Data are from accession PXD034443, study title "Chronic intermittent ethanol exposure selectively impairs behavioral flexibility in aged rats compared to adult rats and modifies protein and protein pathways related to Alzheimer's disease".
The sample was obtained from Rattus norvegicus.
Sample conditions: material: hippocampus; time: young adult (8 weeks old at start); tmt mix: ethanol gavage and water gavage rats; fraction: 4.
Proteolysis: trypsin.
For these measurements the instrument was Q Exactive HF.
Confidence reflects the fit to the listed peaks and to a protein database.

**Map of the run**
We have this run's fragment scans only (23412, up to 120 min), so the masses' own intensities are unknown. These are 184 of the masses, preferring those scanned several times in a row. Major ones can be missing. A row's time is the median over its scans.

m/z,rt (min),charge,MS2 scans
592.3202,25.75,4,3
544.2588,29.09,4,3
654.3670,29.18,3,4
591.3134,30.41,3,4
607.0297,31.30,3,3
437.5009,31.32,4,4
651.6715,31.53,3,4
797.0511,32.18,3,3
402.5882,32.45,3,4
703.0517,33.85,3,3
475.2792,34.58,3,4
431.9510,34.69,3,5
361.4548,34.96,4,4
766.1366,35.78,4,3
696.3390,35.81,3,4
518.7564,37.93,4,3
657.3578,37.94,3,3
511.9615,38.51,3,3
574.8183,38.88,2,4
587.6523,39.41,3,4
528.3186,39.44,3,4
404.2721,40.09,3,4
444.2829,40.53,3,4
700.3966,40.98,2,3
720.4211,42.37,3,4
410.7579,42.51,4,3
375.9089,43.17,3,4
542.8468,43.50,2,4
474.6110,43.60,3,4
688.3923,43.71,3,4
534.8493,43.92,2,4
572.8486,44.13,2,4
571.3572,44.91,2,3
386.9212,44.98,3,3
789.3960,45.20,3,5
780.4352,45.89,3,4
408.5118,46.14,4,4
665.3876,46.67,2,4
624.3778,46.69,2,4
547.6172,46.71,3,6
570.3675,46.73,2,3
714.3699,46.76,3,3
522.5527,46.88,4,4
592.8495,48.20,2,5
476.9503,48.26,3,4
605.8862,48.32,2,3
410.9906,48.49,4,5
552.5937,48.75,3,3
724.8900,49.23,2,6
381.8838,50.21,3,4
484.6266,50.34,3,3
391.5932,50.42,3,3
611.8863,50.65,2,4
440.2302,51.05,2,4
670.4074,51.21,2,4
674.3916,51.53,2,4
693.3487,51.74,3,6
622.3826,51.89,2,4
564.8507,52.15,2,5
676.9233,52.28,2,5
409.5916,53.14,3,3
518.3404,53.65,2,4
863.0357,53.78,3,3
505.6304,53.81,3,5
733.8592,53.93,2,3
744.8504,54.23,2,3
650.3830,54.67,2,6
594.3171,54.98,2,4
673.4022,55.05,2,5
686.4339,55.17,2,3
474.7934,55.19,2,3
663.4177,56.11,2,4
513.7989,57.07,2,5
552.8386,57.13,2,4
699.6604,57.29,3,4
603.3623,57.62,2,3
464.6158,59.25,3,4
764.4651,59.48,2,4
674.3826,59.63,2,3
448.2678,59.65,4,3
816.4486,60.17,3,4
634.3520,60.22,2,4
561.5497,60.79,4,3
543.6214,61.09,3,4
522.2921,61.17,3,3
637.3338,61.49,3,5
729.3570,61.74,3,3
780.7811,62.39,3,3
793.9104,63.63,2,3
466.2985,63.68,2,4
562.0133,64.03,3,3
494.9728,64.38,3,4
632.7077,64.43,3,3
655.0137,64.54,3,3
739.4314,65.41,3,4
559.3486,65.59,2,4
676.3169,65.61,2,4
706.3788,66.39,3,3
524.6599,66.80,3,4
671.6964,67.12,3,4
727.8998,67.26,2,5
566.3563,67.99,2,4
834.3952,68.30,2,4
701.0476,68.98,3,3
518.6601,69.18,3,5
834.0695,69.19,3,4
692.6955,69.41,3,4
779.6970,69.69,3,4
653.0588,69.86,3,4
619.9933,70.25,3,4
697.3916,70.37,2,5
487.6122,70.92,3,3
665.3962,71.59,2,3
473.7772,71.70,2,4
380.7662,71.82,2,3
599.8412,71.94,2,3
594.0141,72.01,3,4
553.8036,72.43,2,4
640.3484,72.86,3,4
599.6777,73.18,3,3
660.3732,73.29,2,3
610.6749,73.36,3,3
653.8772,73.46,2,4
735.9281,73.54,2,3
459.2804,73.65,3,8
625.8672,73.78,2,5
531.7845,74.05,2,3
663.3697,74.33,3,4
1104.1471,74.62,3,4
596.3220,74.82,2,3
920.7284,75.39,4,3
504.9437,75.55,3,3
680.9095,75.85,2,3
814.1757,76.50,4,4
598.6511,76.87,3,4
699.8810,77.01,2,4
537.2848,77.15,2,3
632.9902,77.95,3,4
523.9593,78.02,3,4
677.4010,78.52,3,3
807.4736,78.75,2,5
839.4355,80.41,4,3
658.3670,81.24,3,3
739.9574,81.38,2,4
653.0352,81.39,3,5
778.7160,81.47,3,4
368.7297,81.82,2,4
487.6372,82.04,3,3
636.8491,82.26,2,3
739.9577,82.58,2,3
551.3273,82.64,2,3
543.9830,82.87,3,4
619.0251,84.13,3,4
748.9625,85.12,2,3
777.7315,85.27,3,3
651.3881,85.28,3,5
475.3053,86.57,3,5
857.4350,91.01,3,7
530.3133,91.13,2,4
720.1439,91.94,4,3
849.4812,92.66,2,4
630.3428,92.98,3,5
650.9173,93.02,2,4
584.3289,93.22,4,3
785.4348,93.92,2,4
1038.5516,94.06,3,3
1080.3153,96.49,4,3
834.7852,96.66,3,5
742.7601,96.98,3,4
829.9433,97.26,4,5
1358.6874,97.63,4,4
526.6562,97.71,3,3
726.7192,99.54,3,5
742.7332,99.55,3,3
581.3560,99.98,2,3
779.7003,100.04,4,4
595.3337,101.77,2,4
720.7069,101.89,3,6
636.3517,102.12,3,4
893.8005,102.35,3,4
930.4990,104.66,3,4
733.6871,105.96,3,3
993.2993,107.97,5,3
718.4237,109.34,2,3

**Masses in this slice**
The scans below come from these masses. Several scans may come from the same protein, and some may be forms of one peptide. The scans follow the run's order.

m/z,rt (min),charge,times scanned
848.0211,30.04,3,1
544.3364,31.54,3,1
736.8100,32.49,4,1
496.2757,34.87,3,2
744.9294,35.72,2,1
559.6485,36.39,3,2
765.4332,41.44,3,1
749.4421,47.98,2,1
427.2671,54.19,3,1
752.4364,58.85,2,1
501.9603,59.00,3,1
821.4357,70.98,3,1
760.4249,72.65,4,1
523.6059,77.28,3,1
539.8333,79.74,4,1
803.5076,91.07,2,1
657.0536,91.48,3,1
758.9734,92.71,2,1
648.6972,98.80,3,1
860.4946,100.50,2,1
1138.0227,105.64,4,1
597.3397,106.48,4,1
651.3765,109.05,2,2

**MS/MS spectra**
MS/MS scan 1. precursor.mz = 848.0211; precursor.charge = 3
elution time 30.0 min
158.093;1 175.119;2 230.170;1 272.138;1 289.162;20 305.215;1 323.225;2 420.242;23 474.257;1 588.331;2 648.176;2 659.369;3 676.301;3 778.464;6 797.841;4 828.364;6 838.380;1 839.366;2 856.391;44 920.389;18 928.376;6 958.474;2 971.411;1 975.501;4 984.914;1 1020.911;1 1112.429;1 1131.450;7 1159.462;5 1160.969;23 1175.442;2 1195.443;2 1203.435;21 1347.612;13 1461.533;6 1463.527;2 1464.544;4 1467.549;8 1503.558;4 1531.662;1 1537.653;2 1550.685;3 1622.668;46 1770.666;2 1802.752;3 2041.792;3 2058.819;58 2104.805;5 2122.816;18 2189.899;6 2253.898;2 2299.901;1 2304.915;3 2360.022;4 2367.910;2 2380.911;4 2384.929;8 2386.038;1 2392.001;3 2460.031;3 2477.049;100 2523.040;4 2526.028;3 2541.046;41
Best hit: [+304.2071]-DPAAC[+57.0215]RPC[+57.0215]DC[+57.0215]DPM[+15.9949]GSQDGGR
Confidence: 90%
Peak annotations:
2058.819 → y19-CH4SO
1622.668 → b11
856.391 → y9-CH4SO
420.242 → b1
289.162 → y3
2122.816 → y19
920.389 → y9
1347.612 → b9
1131.450 → y11-CH4SO
2189.899 → b17-CH4SO
2104.805 → y19-H2O
975.501 → b6
1503.558 → y14-CH4SO
1802.752 → b13-CH4SO
659.369 → b4
676.301 → y7
175.119 → y1
958.474 → b6-NH3
588.331 → b3
1195.443 → y11
2253.898 → b17
648.176 → internal PC[+57.0215]DC[+57.0215]D
272.138 → y3-NH3
305.215 → tag ion
158.093 → y1-NH3

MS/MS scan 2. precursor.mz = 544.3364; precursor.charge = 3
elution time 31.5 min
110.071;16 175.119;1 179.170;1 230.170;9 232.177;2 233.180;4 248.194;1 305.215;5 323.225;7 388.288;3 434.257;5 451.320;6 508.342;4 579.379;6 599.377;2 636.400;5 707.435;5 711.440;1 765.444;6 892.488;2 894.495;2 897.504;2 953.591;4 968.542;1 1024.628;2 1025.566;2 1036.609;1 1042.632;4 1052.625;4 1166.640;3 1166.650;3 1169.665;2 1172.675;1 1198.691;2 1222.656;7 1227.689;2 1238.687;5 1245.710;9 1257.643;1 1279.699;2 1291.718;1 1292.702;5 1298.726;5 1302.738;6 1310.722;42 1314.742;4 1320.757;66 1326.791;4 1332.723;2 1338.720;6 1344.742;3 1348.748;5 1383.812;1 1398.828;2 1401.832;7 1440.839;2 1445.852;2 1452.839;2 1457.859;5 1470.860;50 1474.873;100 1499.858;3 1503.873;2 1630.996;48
Best hit: [+304.2071]-EK[+304.2071]GEAGK[+304.2071]
Confidence: 90%
Peak annotations:
1630.996 → parent
451.320 → y1
765.444 → y5
579.379 → y3
305.215 → tag ion
434.257 → b1
508.342 → y2
1052.625 → b4
599.377 → y6++
1024.628 → a4

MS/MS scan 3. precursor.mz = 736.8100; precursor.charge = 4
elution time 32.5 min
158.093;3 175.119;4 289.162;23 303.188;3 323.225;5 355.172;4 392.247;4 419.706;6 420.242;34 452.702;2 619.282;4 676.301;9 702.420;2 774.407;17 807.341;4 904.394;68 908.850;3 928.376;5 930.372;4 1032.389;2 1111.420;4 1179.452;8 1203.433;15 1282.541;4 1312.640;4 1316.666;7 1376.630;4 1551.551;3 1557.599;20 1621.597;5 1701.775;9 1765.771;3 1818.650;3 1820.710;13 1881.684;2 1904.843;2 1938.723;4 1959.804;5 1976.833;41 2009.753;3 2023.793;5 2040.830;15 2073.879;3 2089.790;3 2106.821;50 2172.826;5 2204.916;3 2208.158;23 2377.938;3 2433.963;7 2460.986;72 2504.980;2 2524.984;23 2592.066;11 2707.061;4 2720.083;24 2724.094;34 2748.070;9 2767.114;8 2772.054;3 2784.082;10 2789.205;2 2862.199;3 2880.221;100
Compared with scan 1, this peptide measures about 402.17 Da heavier. The peaks in common include scan 1's b1, y1, y3 and y7. Moved by the same mass: that scan's y19 to 2524.984 (y22 here).
Best hit: [+304.2071]-DM[+15.9949]RDPAAC[+57.0215]RPC[+57.0215]DC[+57.0215]DPMGSQDGGR
Confidence: 99%
Peak annotations:
2460.986 → y22-CH4SO
904.394 → y9
2106.821 → y19
1976.833 → b14-CH4SO
420.242 → b1
289.162 → y3
2524.984 → y22
774.407 → b4-CH4SO
2040.830 → b14
2592.066 → b20-CH4SO
1701.775 → b12-CH4SO
676.301 → y7
1179.452 → y11
419.706 → b4++
2023.793 → b14-NH3
392.247 → a1
619.282 → y6
807.341 → y8
1938.723 → y17
175.119 → y1
1376.630 → b9-NH3
1111.420 → y20++
2377.938 → y21
1765.771 → b12
2089.790 → y19-NH3
2204.916 → b16-CH4SO
158.093 → y1-NH3
1551.551 → y14
2009.753 → y18
2073.879 → b15-CH4SO
452.702 → y9++

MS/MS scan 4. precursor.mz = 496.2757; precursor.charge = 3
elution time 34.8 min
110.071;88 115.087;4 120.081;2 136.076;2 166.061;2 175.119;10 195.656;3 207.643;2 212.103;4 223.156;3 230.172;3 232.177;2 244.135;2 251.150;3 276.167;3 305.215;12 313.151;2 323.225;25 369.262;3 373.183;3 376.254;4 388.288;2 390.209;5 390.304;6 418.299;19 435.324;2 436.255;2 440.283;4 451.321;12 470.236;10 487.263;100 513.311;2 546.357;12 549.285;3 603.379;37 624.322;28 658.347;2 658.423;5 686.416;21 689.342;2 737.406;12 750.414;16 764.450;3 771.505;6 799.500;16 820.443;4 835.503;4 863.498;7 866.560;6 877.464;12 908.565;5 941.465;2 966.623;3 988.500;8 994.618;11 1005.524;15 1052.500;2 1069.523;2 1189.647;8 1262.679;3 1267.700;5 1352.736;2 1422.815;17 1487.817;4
Best hit: [+304.2071]-IQGM[+15.9949]LHPNTR
Confidence: 99%
Peak annotations:
487.263 → y4
110.071 → H immonium
603.379 → b3
624.322 → y5
686.416 → b4-CH4SO
418.299 → b1
750.414 → b4
799.500 → b5-CH4SO
1005.524 → y9-CH4SO
877.464 → y8-CH4SO
305.215 → tag ion
737.406 → y6
546.357 → b2
470.236 → y4-NH3
175.119 → y1
863.498 → b5
390.304 → a1
390.209 → y3
212.103 → internal PN
820.443 → y7-CH4SO
835.503 → a5
373.183 → y3-NH3
223.156 → internal LH-CO
251.150 → internal LH
276.167 → y2
244.135 → y4++
941.465 → y8
1069.523 → y9
1052.500 → y9-NH3
313.151 → internal PNT

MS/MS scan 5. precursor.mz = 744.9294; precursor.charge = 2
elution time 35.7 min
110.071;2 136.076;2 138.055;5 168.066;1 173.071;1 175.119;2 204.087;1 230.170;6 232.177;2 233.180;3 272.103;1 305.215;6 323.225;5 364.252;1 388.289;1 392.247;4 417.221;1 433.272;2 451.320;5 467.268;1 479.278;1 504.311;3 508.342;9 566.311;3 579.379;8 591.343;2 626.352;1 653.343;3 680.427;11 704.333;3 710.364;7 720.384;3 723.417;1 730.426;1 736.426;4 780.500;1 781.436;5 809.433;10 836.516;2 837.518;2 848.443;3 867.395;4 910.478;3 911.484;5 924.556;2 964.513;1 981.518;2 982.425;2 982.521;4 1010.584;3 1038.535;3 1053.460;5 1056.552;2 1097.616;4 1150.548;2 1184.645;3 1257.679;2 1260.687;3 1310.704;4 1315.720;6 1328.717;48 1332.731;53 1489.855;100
Best hit: [+304.2071]-SSSSGVTAGK[+304.2071]
Confidence: 99%
Peak annotations:
680.427 → y4
809.433 → b6
508.342 → y2
579.379 → y3
710.364 → b5
305.215 → tag ion
451.320 → y1
781.436 → a6
1097.616 → y9
392.247 → b1
1038.535 → b9
1010.584 → y8
653.343 → b4
910.478 → b7
566.311 → b3
981.518 → b8
836.516 → y6
479.278 → b2
364.252 → a1

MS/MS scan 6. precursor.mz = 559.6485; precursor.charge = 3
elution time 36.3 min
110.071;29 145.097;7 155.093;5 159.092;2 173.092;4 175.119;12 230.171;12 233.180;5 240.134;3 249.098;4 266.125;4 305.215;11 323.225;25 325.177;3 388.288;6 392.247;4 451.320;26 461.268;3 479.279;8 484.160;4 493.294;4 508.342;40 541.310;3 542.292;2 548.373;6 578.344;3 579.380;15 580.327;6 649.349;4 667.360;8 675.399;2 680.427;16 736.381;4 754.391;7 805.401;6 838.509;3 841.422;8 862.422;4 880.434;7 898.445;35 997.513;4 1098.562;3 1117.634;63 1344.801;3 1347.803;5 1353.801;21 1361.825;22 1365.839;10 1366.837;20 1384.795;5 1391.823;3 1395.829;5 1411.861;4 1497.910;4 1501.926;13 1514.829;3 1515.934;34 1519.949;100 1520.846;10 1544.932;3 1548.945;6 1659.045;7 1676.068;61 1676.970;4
Against scan 5, the neutral mass is about 188.08 Da heavier. Shared peaks include scan 5's b1, y1, y2, y3 and y4. Shifted by that mass: that scan's b2 to 667.360 (b4 here), b3 to 754.391 (b5 here), b4 to 841.422 (b6 here), b5 to 898.445 (b7 here), b6 to 997.513 (b8 here).
Best hit: [+304.2071]-STSSSSGVTAGK[+304.2071]
Confidence: 99%
Peak annotations:
508.342 → y2
898.445 → b7
451.320 → y1
680.427 → y4
579.380 → y3
305.215 → tag ion
841.422 → b6
667.360 → b4
754.391 → b5
880.434 → b7-H2O
580.327 → b3
649.349 → b4-H2O
736.381 → b5-H2O
997.513 → b8
392.247 → b1
493.294 → b2
1098.562 → b9

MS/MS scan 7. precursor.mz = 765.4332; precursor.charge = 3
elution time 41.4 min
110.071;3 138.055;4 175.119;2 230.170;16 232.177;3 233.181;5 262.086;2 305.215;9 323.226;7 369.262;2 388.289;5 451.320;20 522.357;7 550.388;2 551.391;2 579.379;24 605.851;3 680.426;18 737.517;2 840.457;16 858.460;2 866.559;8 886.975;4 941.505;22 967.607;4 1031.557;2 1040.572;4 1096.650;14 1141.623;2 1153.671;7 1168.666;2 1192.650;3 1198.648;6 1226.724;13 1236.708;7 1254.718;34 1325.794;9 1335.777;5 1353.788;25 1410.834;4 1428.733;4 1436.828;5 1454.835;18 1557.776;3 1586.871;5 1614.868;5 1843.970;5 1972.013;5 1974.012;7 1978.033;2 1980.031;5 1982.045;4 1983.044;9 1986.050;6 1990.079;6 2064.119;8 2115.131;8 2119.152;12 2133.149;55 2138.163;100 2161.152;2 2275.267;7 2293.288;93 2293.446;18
Best hit: [+304.2071]-K[+304.2071]ETEGTVTC[+57.0215]TGAK[+304.2071]
Confidence: 99%
Peak annotations:
1254.718 → b6
1353.788 → b7
579.379 → y3
941.505 → y6
451.320 → y1
680.426 → y4
1454.835 → b8
840.457 → y5
1096.650 → b4
1226.724 → a6
305.215 → tag ion
1325.794 → a7
866.559 → b2
1153.671 → b5
522.357 → y2
1236.708 → b6-H2O
1198.648 → y9
1436.828 → b8-H2O
1335.777 → b7-H2O
1614.868 → b9
1843.970 → b12
1586.871 → a9
1040.572 → y7
967.607 → b3
1428.733 → y11
886.975 → b11++
1557.776 → y12
737.517 → b1
1141.623 → y8
858.460 → b10++
369.262 → b1++

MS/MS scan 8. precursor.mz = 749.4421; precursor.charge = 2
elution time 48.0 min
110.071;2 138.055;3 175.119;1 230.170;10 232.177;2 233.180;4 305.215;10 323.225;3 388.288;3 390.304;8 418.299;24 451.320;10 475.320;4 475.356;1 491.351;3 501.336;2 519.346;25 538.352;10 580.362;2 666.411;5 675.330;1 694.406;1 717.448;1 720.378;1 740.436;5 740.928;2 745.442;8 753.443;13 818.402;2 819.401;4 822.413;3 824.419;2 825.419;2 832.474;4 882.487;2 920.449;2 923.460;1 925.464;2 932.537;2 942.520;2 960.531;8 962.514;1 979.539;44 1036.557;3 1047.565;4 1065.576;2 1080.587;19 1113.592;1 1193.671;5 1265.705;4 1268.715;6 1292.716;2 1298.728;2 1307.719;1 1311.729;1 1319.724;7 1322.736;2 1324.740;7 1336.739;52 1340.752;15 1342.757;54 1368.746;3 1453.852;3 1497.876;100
Best hit: [+304.2071]-LTPESQSK[+304.2071]
Confidence: 90%
Peak annotations:
1497.876 → parent
979.539 → y6
519.346 → b2
418.299 → b1
1080.587 → y7
753.443 → y4
538.352 → y2
305.215 → tag ion
451.320 → y1
960.531 → b6
390.304 → a1
745.442 → b4
666.411 → y3
740.436 → parent-H2O++
1047.565 → b7
832.474 → b5
491.351 → a2
882.487 → y5
942.520 → b6-H2O
501.336 → b2-H2O
740.928 → parent-NH3++
932.537 → a6
717.448 → a4
962.514 → y6-NH3

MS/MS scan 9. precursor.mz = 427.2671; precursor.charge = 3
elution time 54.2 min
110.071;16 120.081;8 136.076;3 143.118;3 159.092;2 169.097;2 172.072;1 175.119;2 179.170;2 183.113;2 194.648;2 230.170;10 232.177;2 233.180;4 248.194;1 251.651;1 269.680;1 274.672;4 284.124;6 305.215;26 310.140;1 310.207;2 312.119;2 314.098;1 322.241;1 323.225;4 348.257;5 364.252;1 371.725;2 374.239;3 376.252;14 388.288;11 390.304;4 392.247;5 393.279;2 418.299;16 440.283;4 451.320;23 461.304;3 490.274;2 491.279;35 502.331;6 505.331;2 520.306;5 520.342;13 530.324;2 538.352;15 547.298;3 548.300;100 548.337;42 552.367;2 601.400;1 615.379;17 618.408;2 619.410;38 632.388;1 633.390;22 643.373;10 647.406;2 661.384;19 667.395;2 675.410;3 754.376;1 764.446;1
Best hit: [+304.2071]-EGGLPAK[+304.2071]
Confidence: 75%
Not ruled out: another sequence or form - 25%
Peak annotations:
548.300 → b3
619.410 → y3
491.279 → b2
305.215 → tag ion
451.320 → y1
633.390 → a4
661.384 → b4
643.373 → b4-H2O
520.306 → a3
505.331 → y2-NH3
169.097 → internal PA
310.207 → y3++
601.400 → y3-H2O

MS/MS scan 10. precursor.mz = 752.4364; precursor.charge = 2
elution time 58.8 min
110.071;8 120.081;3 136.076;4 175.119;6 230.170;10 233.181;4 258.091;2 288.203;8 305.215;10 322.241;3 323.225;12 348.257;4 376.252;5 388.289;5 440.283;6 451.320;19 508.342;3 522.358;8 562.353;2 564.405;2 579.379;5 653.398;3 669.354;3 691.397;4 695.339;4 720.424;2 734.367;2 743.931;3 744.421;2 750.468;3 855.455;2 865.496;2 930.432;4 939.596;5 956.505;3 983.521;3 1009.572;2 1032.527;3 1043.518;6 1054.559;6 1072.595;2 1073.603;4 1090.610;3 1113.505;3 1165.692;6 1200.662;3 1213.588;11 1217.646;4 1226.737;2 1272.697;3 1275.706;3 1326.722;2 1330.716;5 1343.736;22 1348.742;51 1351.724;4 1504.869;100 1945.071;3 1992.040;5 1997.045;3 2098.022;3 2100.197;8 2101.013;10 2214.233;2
Best hit: [+304.2071]-ASVESGFAK[+304.2071]
Confidence: 80%
Not ruled out: another sequence or form - 20%
Peak annotations:
451.320 → y1
305.215 → tag ion
522.358 → y2
376.252 → b1
348.257 → a1
691.397 → b4
743.931 → parent-NH3++
120.081 → F immonium
562.353 → b3
Probable second peptide in the scan: [+304.2071]-K[+304.2071]AMPEPQDGELK[+304.2071], charge 3, m/z 752.43; its peaks: y2 564.405, y4 750.468, y5 865.496, b3 939.596, y7 1090.610, b5 1165.692

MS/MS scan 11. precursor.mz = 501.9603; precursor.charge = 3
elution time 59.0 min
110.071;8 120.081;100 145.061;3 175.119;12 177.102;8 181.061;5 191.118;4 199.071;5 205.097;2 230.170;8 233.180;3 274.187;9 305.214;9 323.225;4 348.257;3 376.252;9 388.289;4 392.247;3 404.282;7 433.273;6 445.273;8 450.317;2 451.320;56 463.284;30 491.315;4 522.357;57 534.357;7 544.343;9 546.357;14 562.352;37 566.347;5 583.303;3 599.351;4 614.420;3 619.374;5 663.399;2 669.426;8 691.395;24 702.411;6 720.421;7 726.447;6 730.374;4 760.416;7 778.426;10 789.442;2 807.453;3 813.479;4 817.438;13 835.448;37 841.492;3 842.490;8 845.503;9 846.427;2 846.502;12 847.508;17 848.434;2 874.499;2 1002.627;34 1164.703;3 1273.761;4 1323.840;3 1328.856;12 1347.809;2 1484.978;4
Best hit: [+304.2071]-ASVESGFAK[+304.2071]
Confidence: 99%
Peak annotations:
120.081 → F immonium
522.357 → y2
451.320 → y1
562.352 → b3
835.448 → b6
463.284 → b2
691.395 → b4
817.438 → b6-H2O
778.426 → b5
376.252 → b1
544.343 → b3-H2O
305.214 → tag ion
177.102 → internal GF-CO
669.426 → y3
445.273 → b2-H2O
534.357 → a3
760.416 → b5-H2O
726.447 → y4
813.479 → y5
348.257 → a1
145.061 → internal SG
807.453 → a6
663.399 → a4
205.097 → internal GF

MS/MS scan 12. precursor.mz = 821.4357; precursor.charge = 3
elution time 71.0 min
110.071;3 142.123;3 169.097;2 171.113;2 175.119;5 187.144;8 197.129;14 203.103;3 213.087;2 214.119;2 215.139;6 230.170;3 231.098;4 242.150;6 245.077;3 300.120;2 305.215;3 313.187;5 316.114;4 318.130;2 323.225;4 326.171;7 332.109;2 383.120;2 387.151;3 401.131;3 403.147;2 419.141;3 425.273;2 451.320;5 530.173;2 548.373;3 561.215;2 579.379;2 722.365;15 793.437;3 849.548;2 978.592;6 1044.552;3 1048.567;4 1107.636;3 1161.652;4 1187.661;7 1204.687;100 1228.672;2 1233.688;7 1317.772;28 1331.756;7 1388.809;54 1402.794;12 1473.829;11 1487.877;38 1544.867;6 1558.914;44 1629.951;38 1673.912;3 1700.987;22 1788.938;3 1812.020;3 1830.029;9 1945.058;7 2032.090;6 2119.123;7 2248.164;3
Best hit: LTESSDEAAAVALPEEELK[+304.2071]R
Confidence: 99%
Peak annotations:
1204.687 → y7
1388.809 → y9
1558.914 → y11
1629.951 → y12
1487.877 → y10
1317.772 → y8
1700.987 → y13
197.129 → b2-H2O
1830.029 → y14
187.144 → a2
1945.058 → y15
326.171 → b3-H2O
2119.123 → y17
1187.661 → y7-NH3
242.150 → internal AAV
2032.090 → y16
215.139 → b2
978.592 → y5
313.187 → internal AAAV
175.119 → y1
231.098 → internal TE
316.114 → internal DEA
387.151 → internal DEAA
245.077 → internal DE
419.141 → internal ESSD
2248.164 → y18
305.215 → tag ion
1812.020 → y14-H2O
203.103 → internal TE-CO
1107.636 → y6
318.130 → internal TES
171.113 → internal AV
849.548 → y4
403.147 → internal SDEA
300.120 → internal TES-H2O
425.273 → y4++
332.109 → internal SDE
213.087 → internal TE-H2O
214.119 → internal AAA

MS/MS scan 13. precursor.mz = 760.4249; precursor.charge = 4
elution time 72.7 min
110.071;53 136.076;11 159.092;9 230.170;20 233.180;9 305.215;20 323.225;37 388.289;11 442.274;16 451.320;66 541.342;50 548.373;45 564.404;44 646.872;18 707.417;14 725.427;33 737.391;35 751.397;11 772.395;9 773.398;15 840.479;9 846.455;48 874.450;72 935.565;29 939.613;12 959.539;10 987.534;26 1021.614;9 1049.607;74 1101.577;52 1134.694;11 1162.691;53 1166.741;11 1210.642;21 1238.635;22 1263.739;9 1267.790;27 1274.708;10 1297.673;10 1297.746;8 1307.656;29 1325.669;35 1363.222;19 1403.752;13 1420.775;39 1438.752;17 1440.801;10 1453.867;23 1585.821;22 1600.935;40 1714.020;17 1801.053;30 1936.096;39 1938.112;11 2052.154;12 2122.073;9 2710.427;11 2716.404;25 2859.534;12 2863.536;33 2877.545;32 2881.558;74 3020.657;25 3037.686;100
Best hit: no peptide assigned

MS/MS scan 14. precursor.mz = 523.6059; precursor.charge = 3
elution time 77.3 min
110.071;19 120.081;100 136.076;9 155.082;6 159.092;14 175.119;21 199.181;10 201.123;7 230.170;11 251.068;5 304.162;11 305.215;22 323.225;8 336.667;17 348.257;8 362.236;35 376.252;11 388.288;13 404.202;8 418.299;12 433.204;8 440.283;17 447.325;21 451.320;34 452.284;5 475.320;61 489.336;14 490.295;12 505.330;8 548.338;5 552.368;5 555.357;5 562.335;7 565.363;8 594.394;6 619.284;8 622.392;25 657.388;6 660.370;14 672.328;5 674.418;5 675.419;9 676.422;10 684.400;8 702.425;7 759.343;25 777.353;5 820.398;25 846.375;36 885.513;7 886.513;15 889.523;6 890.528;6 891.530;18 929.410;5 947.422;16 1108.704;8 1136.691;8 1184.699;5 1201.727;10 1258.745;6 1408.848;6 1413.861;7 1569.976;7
Best hit: [+304.2071]-GIFTS[-18.0106]GTWEER
Confidence: 50%
Not ruled out: [+304.2071]-GIFTSGT[-18.0106]WEER - 35%; another sequence or form - 15%
The peaks do not settle the modification site.
Peak annotations for the leading candidate:
120.081 → F immonium
475.320 → b2
846.375 → y7
362.236 → b1
759.343 → y6-H2O
622.392 → b3
305.215 → tag ion
447.325 → a2
175.119 → y1
947.422 → y8
159.092 → W immonium
304.162 → y2
433.204 → y3
619.284 → y4
594.394 → a3
777.353 → y6
929.410 → y8-H2O

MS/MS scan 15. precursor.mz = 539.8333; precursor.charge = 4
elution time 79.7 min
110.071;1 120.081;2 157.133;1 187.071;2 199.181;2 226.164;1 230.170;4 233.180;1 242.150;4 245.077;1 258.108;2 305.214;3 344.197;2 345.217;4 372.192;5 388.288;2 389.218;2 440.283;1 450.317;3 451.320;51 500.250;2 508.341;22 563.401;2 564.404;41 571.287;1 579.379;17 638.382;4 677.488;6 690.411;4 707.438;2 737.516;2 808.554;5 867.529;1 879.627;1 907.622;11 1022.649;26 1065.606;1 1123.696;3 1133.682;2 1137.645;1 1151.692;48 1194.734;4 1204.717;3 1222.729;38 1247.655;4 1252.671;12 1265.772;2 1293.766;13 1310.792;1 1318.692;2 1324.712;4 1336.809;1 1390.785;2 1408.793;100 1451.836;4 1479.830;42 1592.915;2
Best hit: [+304.2071]-K[+304.2071]AVDEAADALLK[+304.2071]
Confidence: 99%
Peak annotations:
1408.793 → b8
451.320 → y1
1151.692 → b5
1479.830 → b9
564.404 → y2
1222.729 → b6
1022.649 → b4
1293.766 → b7
907.622 → b3
677.488 → y3
808.554 → b2
1451.836 → a9
1194.734 → a6
638.382 → b7-H2O++
1123.696 → a5
305.214 → tag ion
1204.717 → b6-H2O
737.516 → b1
258.108 → internal AAD
187.071 → internal AD
1133.682 → b5-H2O
1592.915 → b10
1390.785 → b8-H2O
1265.772 → a7
245.077 → internal DE
226.164 → y1++
879.627 → a3

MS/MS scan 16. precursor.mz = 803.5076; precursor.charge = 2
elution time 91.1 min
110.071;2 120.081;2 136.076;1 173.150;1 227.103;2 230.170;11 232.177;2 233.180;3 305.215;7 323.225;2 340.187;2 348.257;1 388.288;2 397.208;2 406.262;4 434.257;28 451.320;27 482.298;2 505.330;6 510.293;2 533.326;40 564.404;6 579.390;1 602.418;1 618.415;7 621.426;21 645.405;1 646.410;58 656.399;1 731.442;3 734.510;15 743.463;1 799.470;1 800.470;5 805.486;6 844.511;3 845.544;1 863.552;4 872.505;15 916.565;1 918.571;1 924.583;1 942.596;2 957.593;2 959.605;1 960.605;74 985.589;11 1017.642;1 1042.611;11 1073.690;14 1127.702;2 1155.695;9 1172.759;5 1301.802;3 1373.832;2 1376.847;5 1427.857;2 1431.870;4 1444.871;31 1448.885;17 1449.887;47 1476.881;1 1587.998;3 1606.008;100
Best hit: [+304.2071]-EVLPELGIK[+304.2071]
Confidence: 99%
Peak annotations:
1606.008 → parent
960.605 → y6
646.410 → b3
533.326 → b2
434.257 → b1
451.320 → y1
621.426 → y3
734.510 → y4
872.505 → b5
1073.690 → y7
985.589 → b6
1042.611 → b7
1155.695 → b8
305.215 → tag ion
618.415 → a3
505.330 → a2
564.404 → y2
1172.759 → y8
406.262 → a1
863.552 → y5
844.511 → a5
942.596 → y6-H2O
227.103 → internal PE
340.187 → internal LPE
957.593 → a6
397.208 → internal PELG
510.293 → internal PELGI
1127.702 → a8
743.463 → b4
845.544 → y5-H2O

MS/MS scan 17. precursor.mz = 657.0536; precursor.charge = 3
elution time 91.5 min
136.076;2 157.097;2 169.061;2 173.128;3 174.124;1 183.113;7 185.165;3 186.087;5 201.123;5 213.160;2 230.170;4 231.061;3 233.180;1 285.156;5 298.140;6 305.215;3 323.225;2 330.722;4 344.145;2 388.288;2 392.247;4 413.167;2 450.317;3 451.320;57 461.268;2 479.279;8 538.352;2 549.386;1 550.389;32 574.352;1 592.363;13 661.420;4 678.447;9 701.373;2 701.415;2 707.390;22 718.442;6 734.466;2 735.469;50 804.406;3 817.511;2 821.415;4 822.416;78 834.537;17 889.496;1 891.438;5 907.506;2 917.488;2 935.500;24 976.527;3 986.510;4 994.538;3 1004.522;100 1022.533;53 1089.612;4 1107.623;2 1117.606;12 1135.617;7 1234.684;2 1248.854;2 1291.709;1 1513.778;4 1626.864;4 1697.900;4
Best hit: [+304.2071]-SSLDDLSIVGQVK[+304.2071]
Confidence: 99%
Peak annotations:
1004.522 → b7-H2O
822.416 → b5
451.320 → y1
1022.533 → b7
735.469 → y4
550.389 → y2
935.500 → b6
707.390 → b4
834.537 → y5
592.363 → b3
1117.606 → b8-H2O
678.447 → y3
479.279 → b2
1135.617 → b8
183.113 → internal SL-H2O
718.442 → y4-NH3
285.156 → internal VGQ
186.087 → internal GQ
201.123 → internal SL
661.420 → y3-NH3
392.247 → b1
305.215 → tag ion
231.061 → internal DD
804.406 → b5-H2O
173.128 → internal SL-CO
994.538 → a7
185.165 → internal IV-CO
1234.684 → b9
907.506 → a6
817.511 → y5-NH3
1107.623 → a8
157.097 → internal VG
213.160 → internal IV
917.488 → b6-H2O
461.268 → b2-H2O
344.145 → internal LDD
1291.709 → b10
574.352 → b3-H2O

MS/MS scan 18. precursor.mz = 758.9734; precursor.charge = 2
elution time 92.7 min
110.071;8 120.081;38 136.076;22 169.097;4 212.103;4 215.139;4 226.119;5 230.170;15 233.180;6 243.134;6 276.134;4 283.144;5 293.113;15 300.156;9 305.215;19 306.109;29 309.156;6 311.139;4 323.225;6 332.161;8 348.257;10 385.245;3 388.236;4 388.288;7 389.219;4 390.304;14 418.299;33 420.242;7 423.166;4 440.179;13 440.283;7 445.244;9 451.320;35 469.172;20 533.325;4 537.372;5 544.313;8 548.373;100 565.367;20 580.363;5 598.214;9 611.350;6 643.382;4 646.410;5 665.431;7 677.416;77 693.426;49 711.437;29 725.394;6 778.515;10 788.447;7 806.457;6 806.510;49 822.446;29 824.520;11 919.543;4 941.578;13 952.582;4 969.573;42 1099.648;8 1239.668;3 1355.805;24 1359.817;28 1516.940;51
Best hit: [+304.2071]-LFQLYPK[+304.2071]
Confidence: 99%
Peak annotations:
548.373 → y2
1516.940 → parent
693.426 → b3
806.510 → b4
969.573 → b5
120.081 → F immonium
451.320 → y1
418.299 → b1
711.437 → y3
136.076 → Y immonium
565.367 → b2
305.215 → tag ion
390.304 → a1
941.578 → a5
824.520 → y4
778.515 → a4
1099.648 → y6
665.431 → a3
537.372 → a2
276.134 → internal FQ
952.582 → y5
389.219 → internal FQL

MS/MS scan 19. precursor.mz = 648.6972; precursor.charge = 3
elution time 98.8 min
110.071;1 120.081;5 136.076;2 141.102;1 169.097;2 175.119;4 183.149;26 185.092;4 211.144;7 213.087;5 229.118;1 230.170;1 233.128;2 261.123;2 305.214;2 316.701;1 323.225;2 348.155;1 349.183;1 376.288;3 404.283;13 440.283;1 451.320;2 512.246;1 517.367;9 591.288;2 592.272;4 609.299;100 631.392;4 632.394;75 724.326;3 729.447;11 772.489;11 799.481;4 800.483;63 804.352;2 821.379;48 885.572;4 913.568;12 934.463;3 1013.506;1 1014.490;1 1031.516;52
Best hit: [+304.2071]-VLDPAIPIPDPYSSR
Confidence: 99%
Peak annotations:
609.299 → y5
632.394 → b3
800.483 → b5
1031.516 → y9
821.379 → y7
183.149 → internal IP-CO
404.283 → b1
913.568 → b6
729.447 → b4
772.489 → a5
517.367 → b2
211.144 → internal IP
213.087 → internal DP
592.272 → y5-NH3
175.119 → y1
885.572 → a6
185.092 → internal DP-CO
376.288 → a1
724.326 → y6
934.463 → y8
804.352 → y7-NH3
591.288 → y5-H2O
305.214 → tag ion
169.097 → internal PA
136.076 → Y immonium
233.128 → internal PY-CO
261.123 → internal PY
141.102 → internal PA-CO
1014.490 → y9-NH3
349.183 → y3
512.246 → y4
348.155 → internal PYS
229.118 → internal LD
1013.506 → y9-H2O

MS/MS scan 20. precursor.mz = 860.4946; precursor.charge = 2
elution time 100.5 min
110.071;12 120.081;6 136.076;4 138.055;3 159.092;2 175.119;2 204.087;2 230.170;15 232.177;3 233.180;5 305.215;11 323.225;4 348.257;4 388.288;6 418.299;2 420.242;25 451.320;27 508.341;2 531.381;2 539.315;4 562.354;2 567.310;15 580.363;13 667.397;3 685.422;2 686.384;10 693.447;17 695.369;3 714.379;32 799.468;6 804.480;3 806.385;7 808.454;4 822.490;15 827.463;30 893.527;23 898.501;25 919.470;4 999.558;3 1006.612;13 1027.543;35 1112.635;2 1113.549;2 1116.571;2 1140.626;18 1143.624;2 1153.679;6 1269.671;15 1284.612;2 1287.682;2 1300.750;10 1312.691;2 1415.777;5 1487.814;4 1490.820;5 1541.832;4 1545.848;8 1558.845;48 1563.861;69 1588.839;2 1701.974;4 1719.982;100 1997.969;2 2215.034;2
Best hit: [+304.2071]-DFFLAELEK[+304.2071]
Confidence: 99%
Peak annotations:
1719.982 → parent
1027.543 → b6
714.379 → b3
827.463 → b4
451.320 → y1
420.242 → b1
898.501 → b5
893.527 → y5
1140.626 → b7
693.447 → y3
822.490 → y4
567.310 → b2
1269.671 → b8
580.363 → y2
1006.612 → y6
305.215 → tag ion
1300.750 → y8
686.384 → a3
1153.679 → y7
120.081 → F immonium
799.468 → a4
539.315 → a2
804.480 → y4-H2O
562.354 → y2-H2O
1112.635 → a7

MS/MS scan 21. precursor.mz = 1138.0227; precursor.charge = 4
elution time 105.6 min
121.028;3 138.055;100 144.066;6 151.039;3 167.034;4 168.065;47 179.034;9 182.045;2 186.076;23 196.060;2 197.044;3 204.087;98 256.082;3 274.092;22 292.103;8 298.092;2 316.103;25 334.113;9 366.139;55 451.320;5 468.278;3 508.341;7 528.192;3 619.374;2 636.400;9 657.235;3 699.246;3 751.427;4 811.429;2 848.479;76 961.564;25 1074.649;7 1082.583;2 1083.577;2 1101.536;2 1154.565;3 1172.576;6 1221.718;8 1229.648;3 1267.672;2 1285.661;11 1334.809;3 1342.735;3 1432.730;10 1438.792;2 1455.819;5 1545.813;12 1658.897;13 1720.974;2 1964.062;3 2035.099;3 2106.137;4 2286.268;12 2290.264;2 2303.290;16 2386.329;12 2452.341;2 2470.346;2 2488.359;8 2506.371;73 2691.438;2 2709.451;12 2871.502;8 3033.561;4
Best hit: [+304.2071]-YTGN[+2245.7990]ASALFILPDQGK[+304.2071]
Confidence: 90%
Peak annotations:
138.055 → oxonium HexNAc fragment
204.087 → oxonium HexNAc
848.479 → y5
2506.371 → Y1
366.139 → oxonium HexHexNAc
168.065 → oxonium HexNAc-2H2O
961.564 → y6
186.076 → oxonium HexNAc-H2O
274.092 → oxonium NeuAc-H2O
2303.290 → Y0
2709.451 → Y2
636.400 → y3
1221.718 → y8
2871.502 → Y3
292.103 → oxonium NeuAc
508.341 → y2
1074.649 → y7
144.066 → oxonium HexNAc fragment
451.320 → y1
1455.819 → b11
3033.561 → Y4
751.427 → y4
1342.735 → b10
468.278 → b1
528.192 → oxonium Hex2HexNAc
657.235 → oxonium HexHexNAcNeuAc
1334.809 → y9
1229.648 → b9
1083.577 → b8 M+1
1438.792 → b11-NH3
619.374 → y3-NH3
811.429 → b5
1082.583 → b8

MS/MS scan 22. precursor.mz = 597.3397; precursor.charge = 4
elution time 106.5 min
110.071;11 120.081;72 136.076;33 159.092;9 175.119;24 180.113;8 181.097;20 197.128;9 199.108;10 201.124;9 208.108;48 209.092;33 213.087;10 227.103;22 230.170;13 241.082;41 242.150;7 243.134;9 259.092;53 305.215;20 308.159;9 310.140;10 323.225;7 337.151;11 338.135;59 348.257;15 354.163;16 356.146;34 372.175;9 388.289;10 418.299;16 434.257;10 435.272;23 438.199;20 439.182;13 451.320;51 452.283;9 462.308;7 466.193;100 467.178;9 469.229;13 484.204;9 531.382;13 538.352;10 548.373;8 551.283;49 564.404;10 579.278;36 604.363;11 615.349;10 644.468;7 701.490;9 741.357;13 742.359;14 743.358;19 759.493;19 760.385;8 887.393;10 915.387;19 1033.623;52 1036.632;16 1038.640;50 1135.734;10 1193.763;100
Best hit: [+304.2071]-ILLGLNFYGMDYAASK[+304.2071] picked at isotope +2
Confidence: 30%
Not ruled out: another sequence or form - 70%
Peak annotations:
120.081 → F immonium
451.320 → y1
136.076 → Y immonium
305.215 → tag ion
418.299 → b1
531.382 → b2
538.352 → y2
701.490 → b4
644.468 → b3

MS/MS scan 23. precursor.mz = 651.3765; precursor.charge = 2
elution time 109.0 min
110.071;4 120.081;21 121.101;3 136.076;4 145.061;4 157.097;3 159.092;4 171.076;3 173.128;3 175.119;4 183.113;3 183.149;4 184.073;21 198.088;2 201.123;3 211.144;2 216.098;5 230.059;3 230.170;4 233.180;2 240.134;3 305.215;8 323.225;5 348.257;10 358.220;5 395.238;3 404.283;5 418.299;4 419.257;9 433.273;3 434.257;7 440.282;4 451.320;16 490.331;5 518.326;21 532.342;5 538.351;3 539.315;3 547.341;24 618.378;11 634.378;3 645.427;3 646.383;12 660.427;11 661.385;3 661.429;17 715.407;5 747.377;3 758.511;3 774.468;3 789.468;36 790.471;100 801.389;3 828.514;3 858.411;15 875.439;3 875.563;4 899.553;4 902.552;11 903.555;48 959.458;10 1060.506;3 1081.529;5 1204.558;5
Best hit: unassigned

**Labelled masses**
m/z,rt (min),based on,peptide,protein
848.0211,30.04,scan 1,[+304.2071]-DPAAC[+57.0215]RPC[+57.0215]DC[+57.0215]DPM[+15.9949]GSQDGGR,Lamb2
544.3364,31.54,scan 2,[+304.2071]-EK[+304.2071]GEAGK[+304.2071],Rab3gap1
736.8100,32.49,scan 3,[+304.2071]-DM[+15.9949]RDPAAC[+57.0215]RPC[+57.0215]DC[+57.0215]DPMGSQDGGR,Lamb2
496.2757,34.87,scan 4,[+304.2071]-IQGM[+15.9949]LHPNTR,Lamb2
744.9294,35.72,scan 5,[+304.2071]-SSSSGVTAGK[+304.2071],Immt
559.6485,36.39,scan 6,[+304.2071]-STSSSSGVTAGK[+304.2071],Immt
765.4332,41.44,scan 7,[+304.2071]-K[+304.2071]ETEGTVTC[+57.0215]TGAK[+304.2071],Bod1l1
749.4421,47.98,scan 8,[+304.2071]-LTPESQSK[+304.2071],-
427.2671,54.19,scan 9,[+304.2071]-EGGLPAK[+304.2071] (uncertain),"Bod1l1, if the peptide is right"
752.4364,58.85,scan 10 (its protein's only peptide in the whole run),[+304.2071]-ASVESGFAK[+304.2071] (uncertain),"Aifm2, if the peptide is right (rests on one peptide)"
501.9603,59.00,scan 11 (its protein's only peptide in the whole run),[+304.2071]-ASVESGFAK[+304.2071],Aifm2 (rests on one peptide)
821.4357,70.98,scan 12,LTESSDEAAAVALPEEELK[+304.2071]R,Rab3gap1
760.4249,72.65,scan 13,no label,-
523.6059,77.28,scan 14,[+304.2071]-GIFTS[-18.0106]GTWEER (site uncertain),Rab3gap1
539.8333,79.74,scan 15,[+304.2071]-K[+304.2071]AVDEAADALLK[+304.2071],Immt
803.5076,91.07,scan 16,[+304.2071]-EVLPELGIK[+304.2071],Serine protease inhibitor 2.1 (P09005) (or a close relative)
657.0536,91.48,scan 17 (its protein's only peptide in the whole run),[+304.2071]-SSLDDLSIVGQVK[+304.2071],Abhd6 (rests on one peptide)
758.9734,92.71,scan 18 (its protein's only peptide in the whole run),[+304.2071]-LFQLYPK[+304.2071],Mrpl41 (rests on one peptide)
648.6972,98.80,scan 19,[+304.2071]-VLDPAIPIPDPYSSR,Lamb2
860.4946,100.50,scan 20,[+304.2071]-DFFLAELEK[+304.2071],Kalrn
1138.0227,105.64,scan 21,[+304.2071]-YTGN[+2245.7990]ASALFILPDQGK[+304.2071],Serine protease inhibitor 2.1 (P09005) (or a close relative)
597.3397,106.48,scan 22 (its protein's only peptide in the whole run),[+304.2071]-ILLGLNFYGMDYAASK[+304.2071] picked at isotope +2 (only a guess),"Chid1, if the peptide is right (rests on one peptide)"
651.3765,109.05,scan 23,no label,-

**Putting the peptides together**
- Scans 1, 3, 4 and 19: 4 peptides of Laminin subunit beta-2 (Lamb2, P15800). These scans cover residues 224-238, 403-425 and 667-676 of its 1801 residues.
- Scans 2, 12 and 14: 3 peptides of Rab3 GTPase-activating protein catalytic subunit (Rab3gap1, F1LP59). These scans cover residues 77-87, 593-599 and 930-949 of its 1014 residues.
- Scans 5, 6 and 15: 3 peptides of MICOS complex subunit Mic60 (Immt, Q3KR86). These scans cover residues 34-45 and 238-249 of its 609 residues.
- Scans 16 and 21: 2 peptides of Serine protease inhibitor 2.1 (P09005). These scans cover residues 64-79 and 123-131 of its 214 residues. Each could also come from a close relative.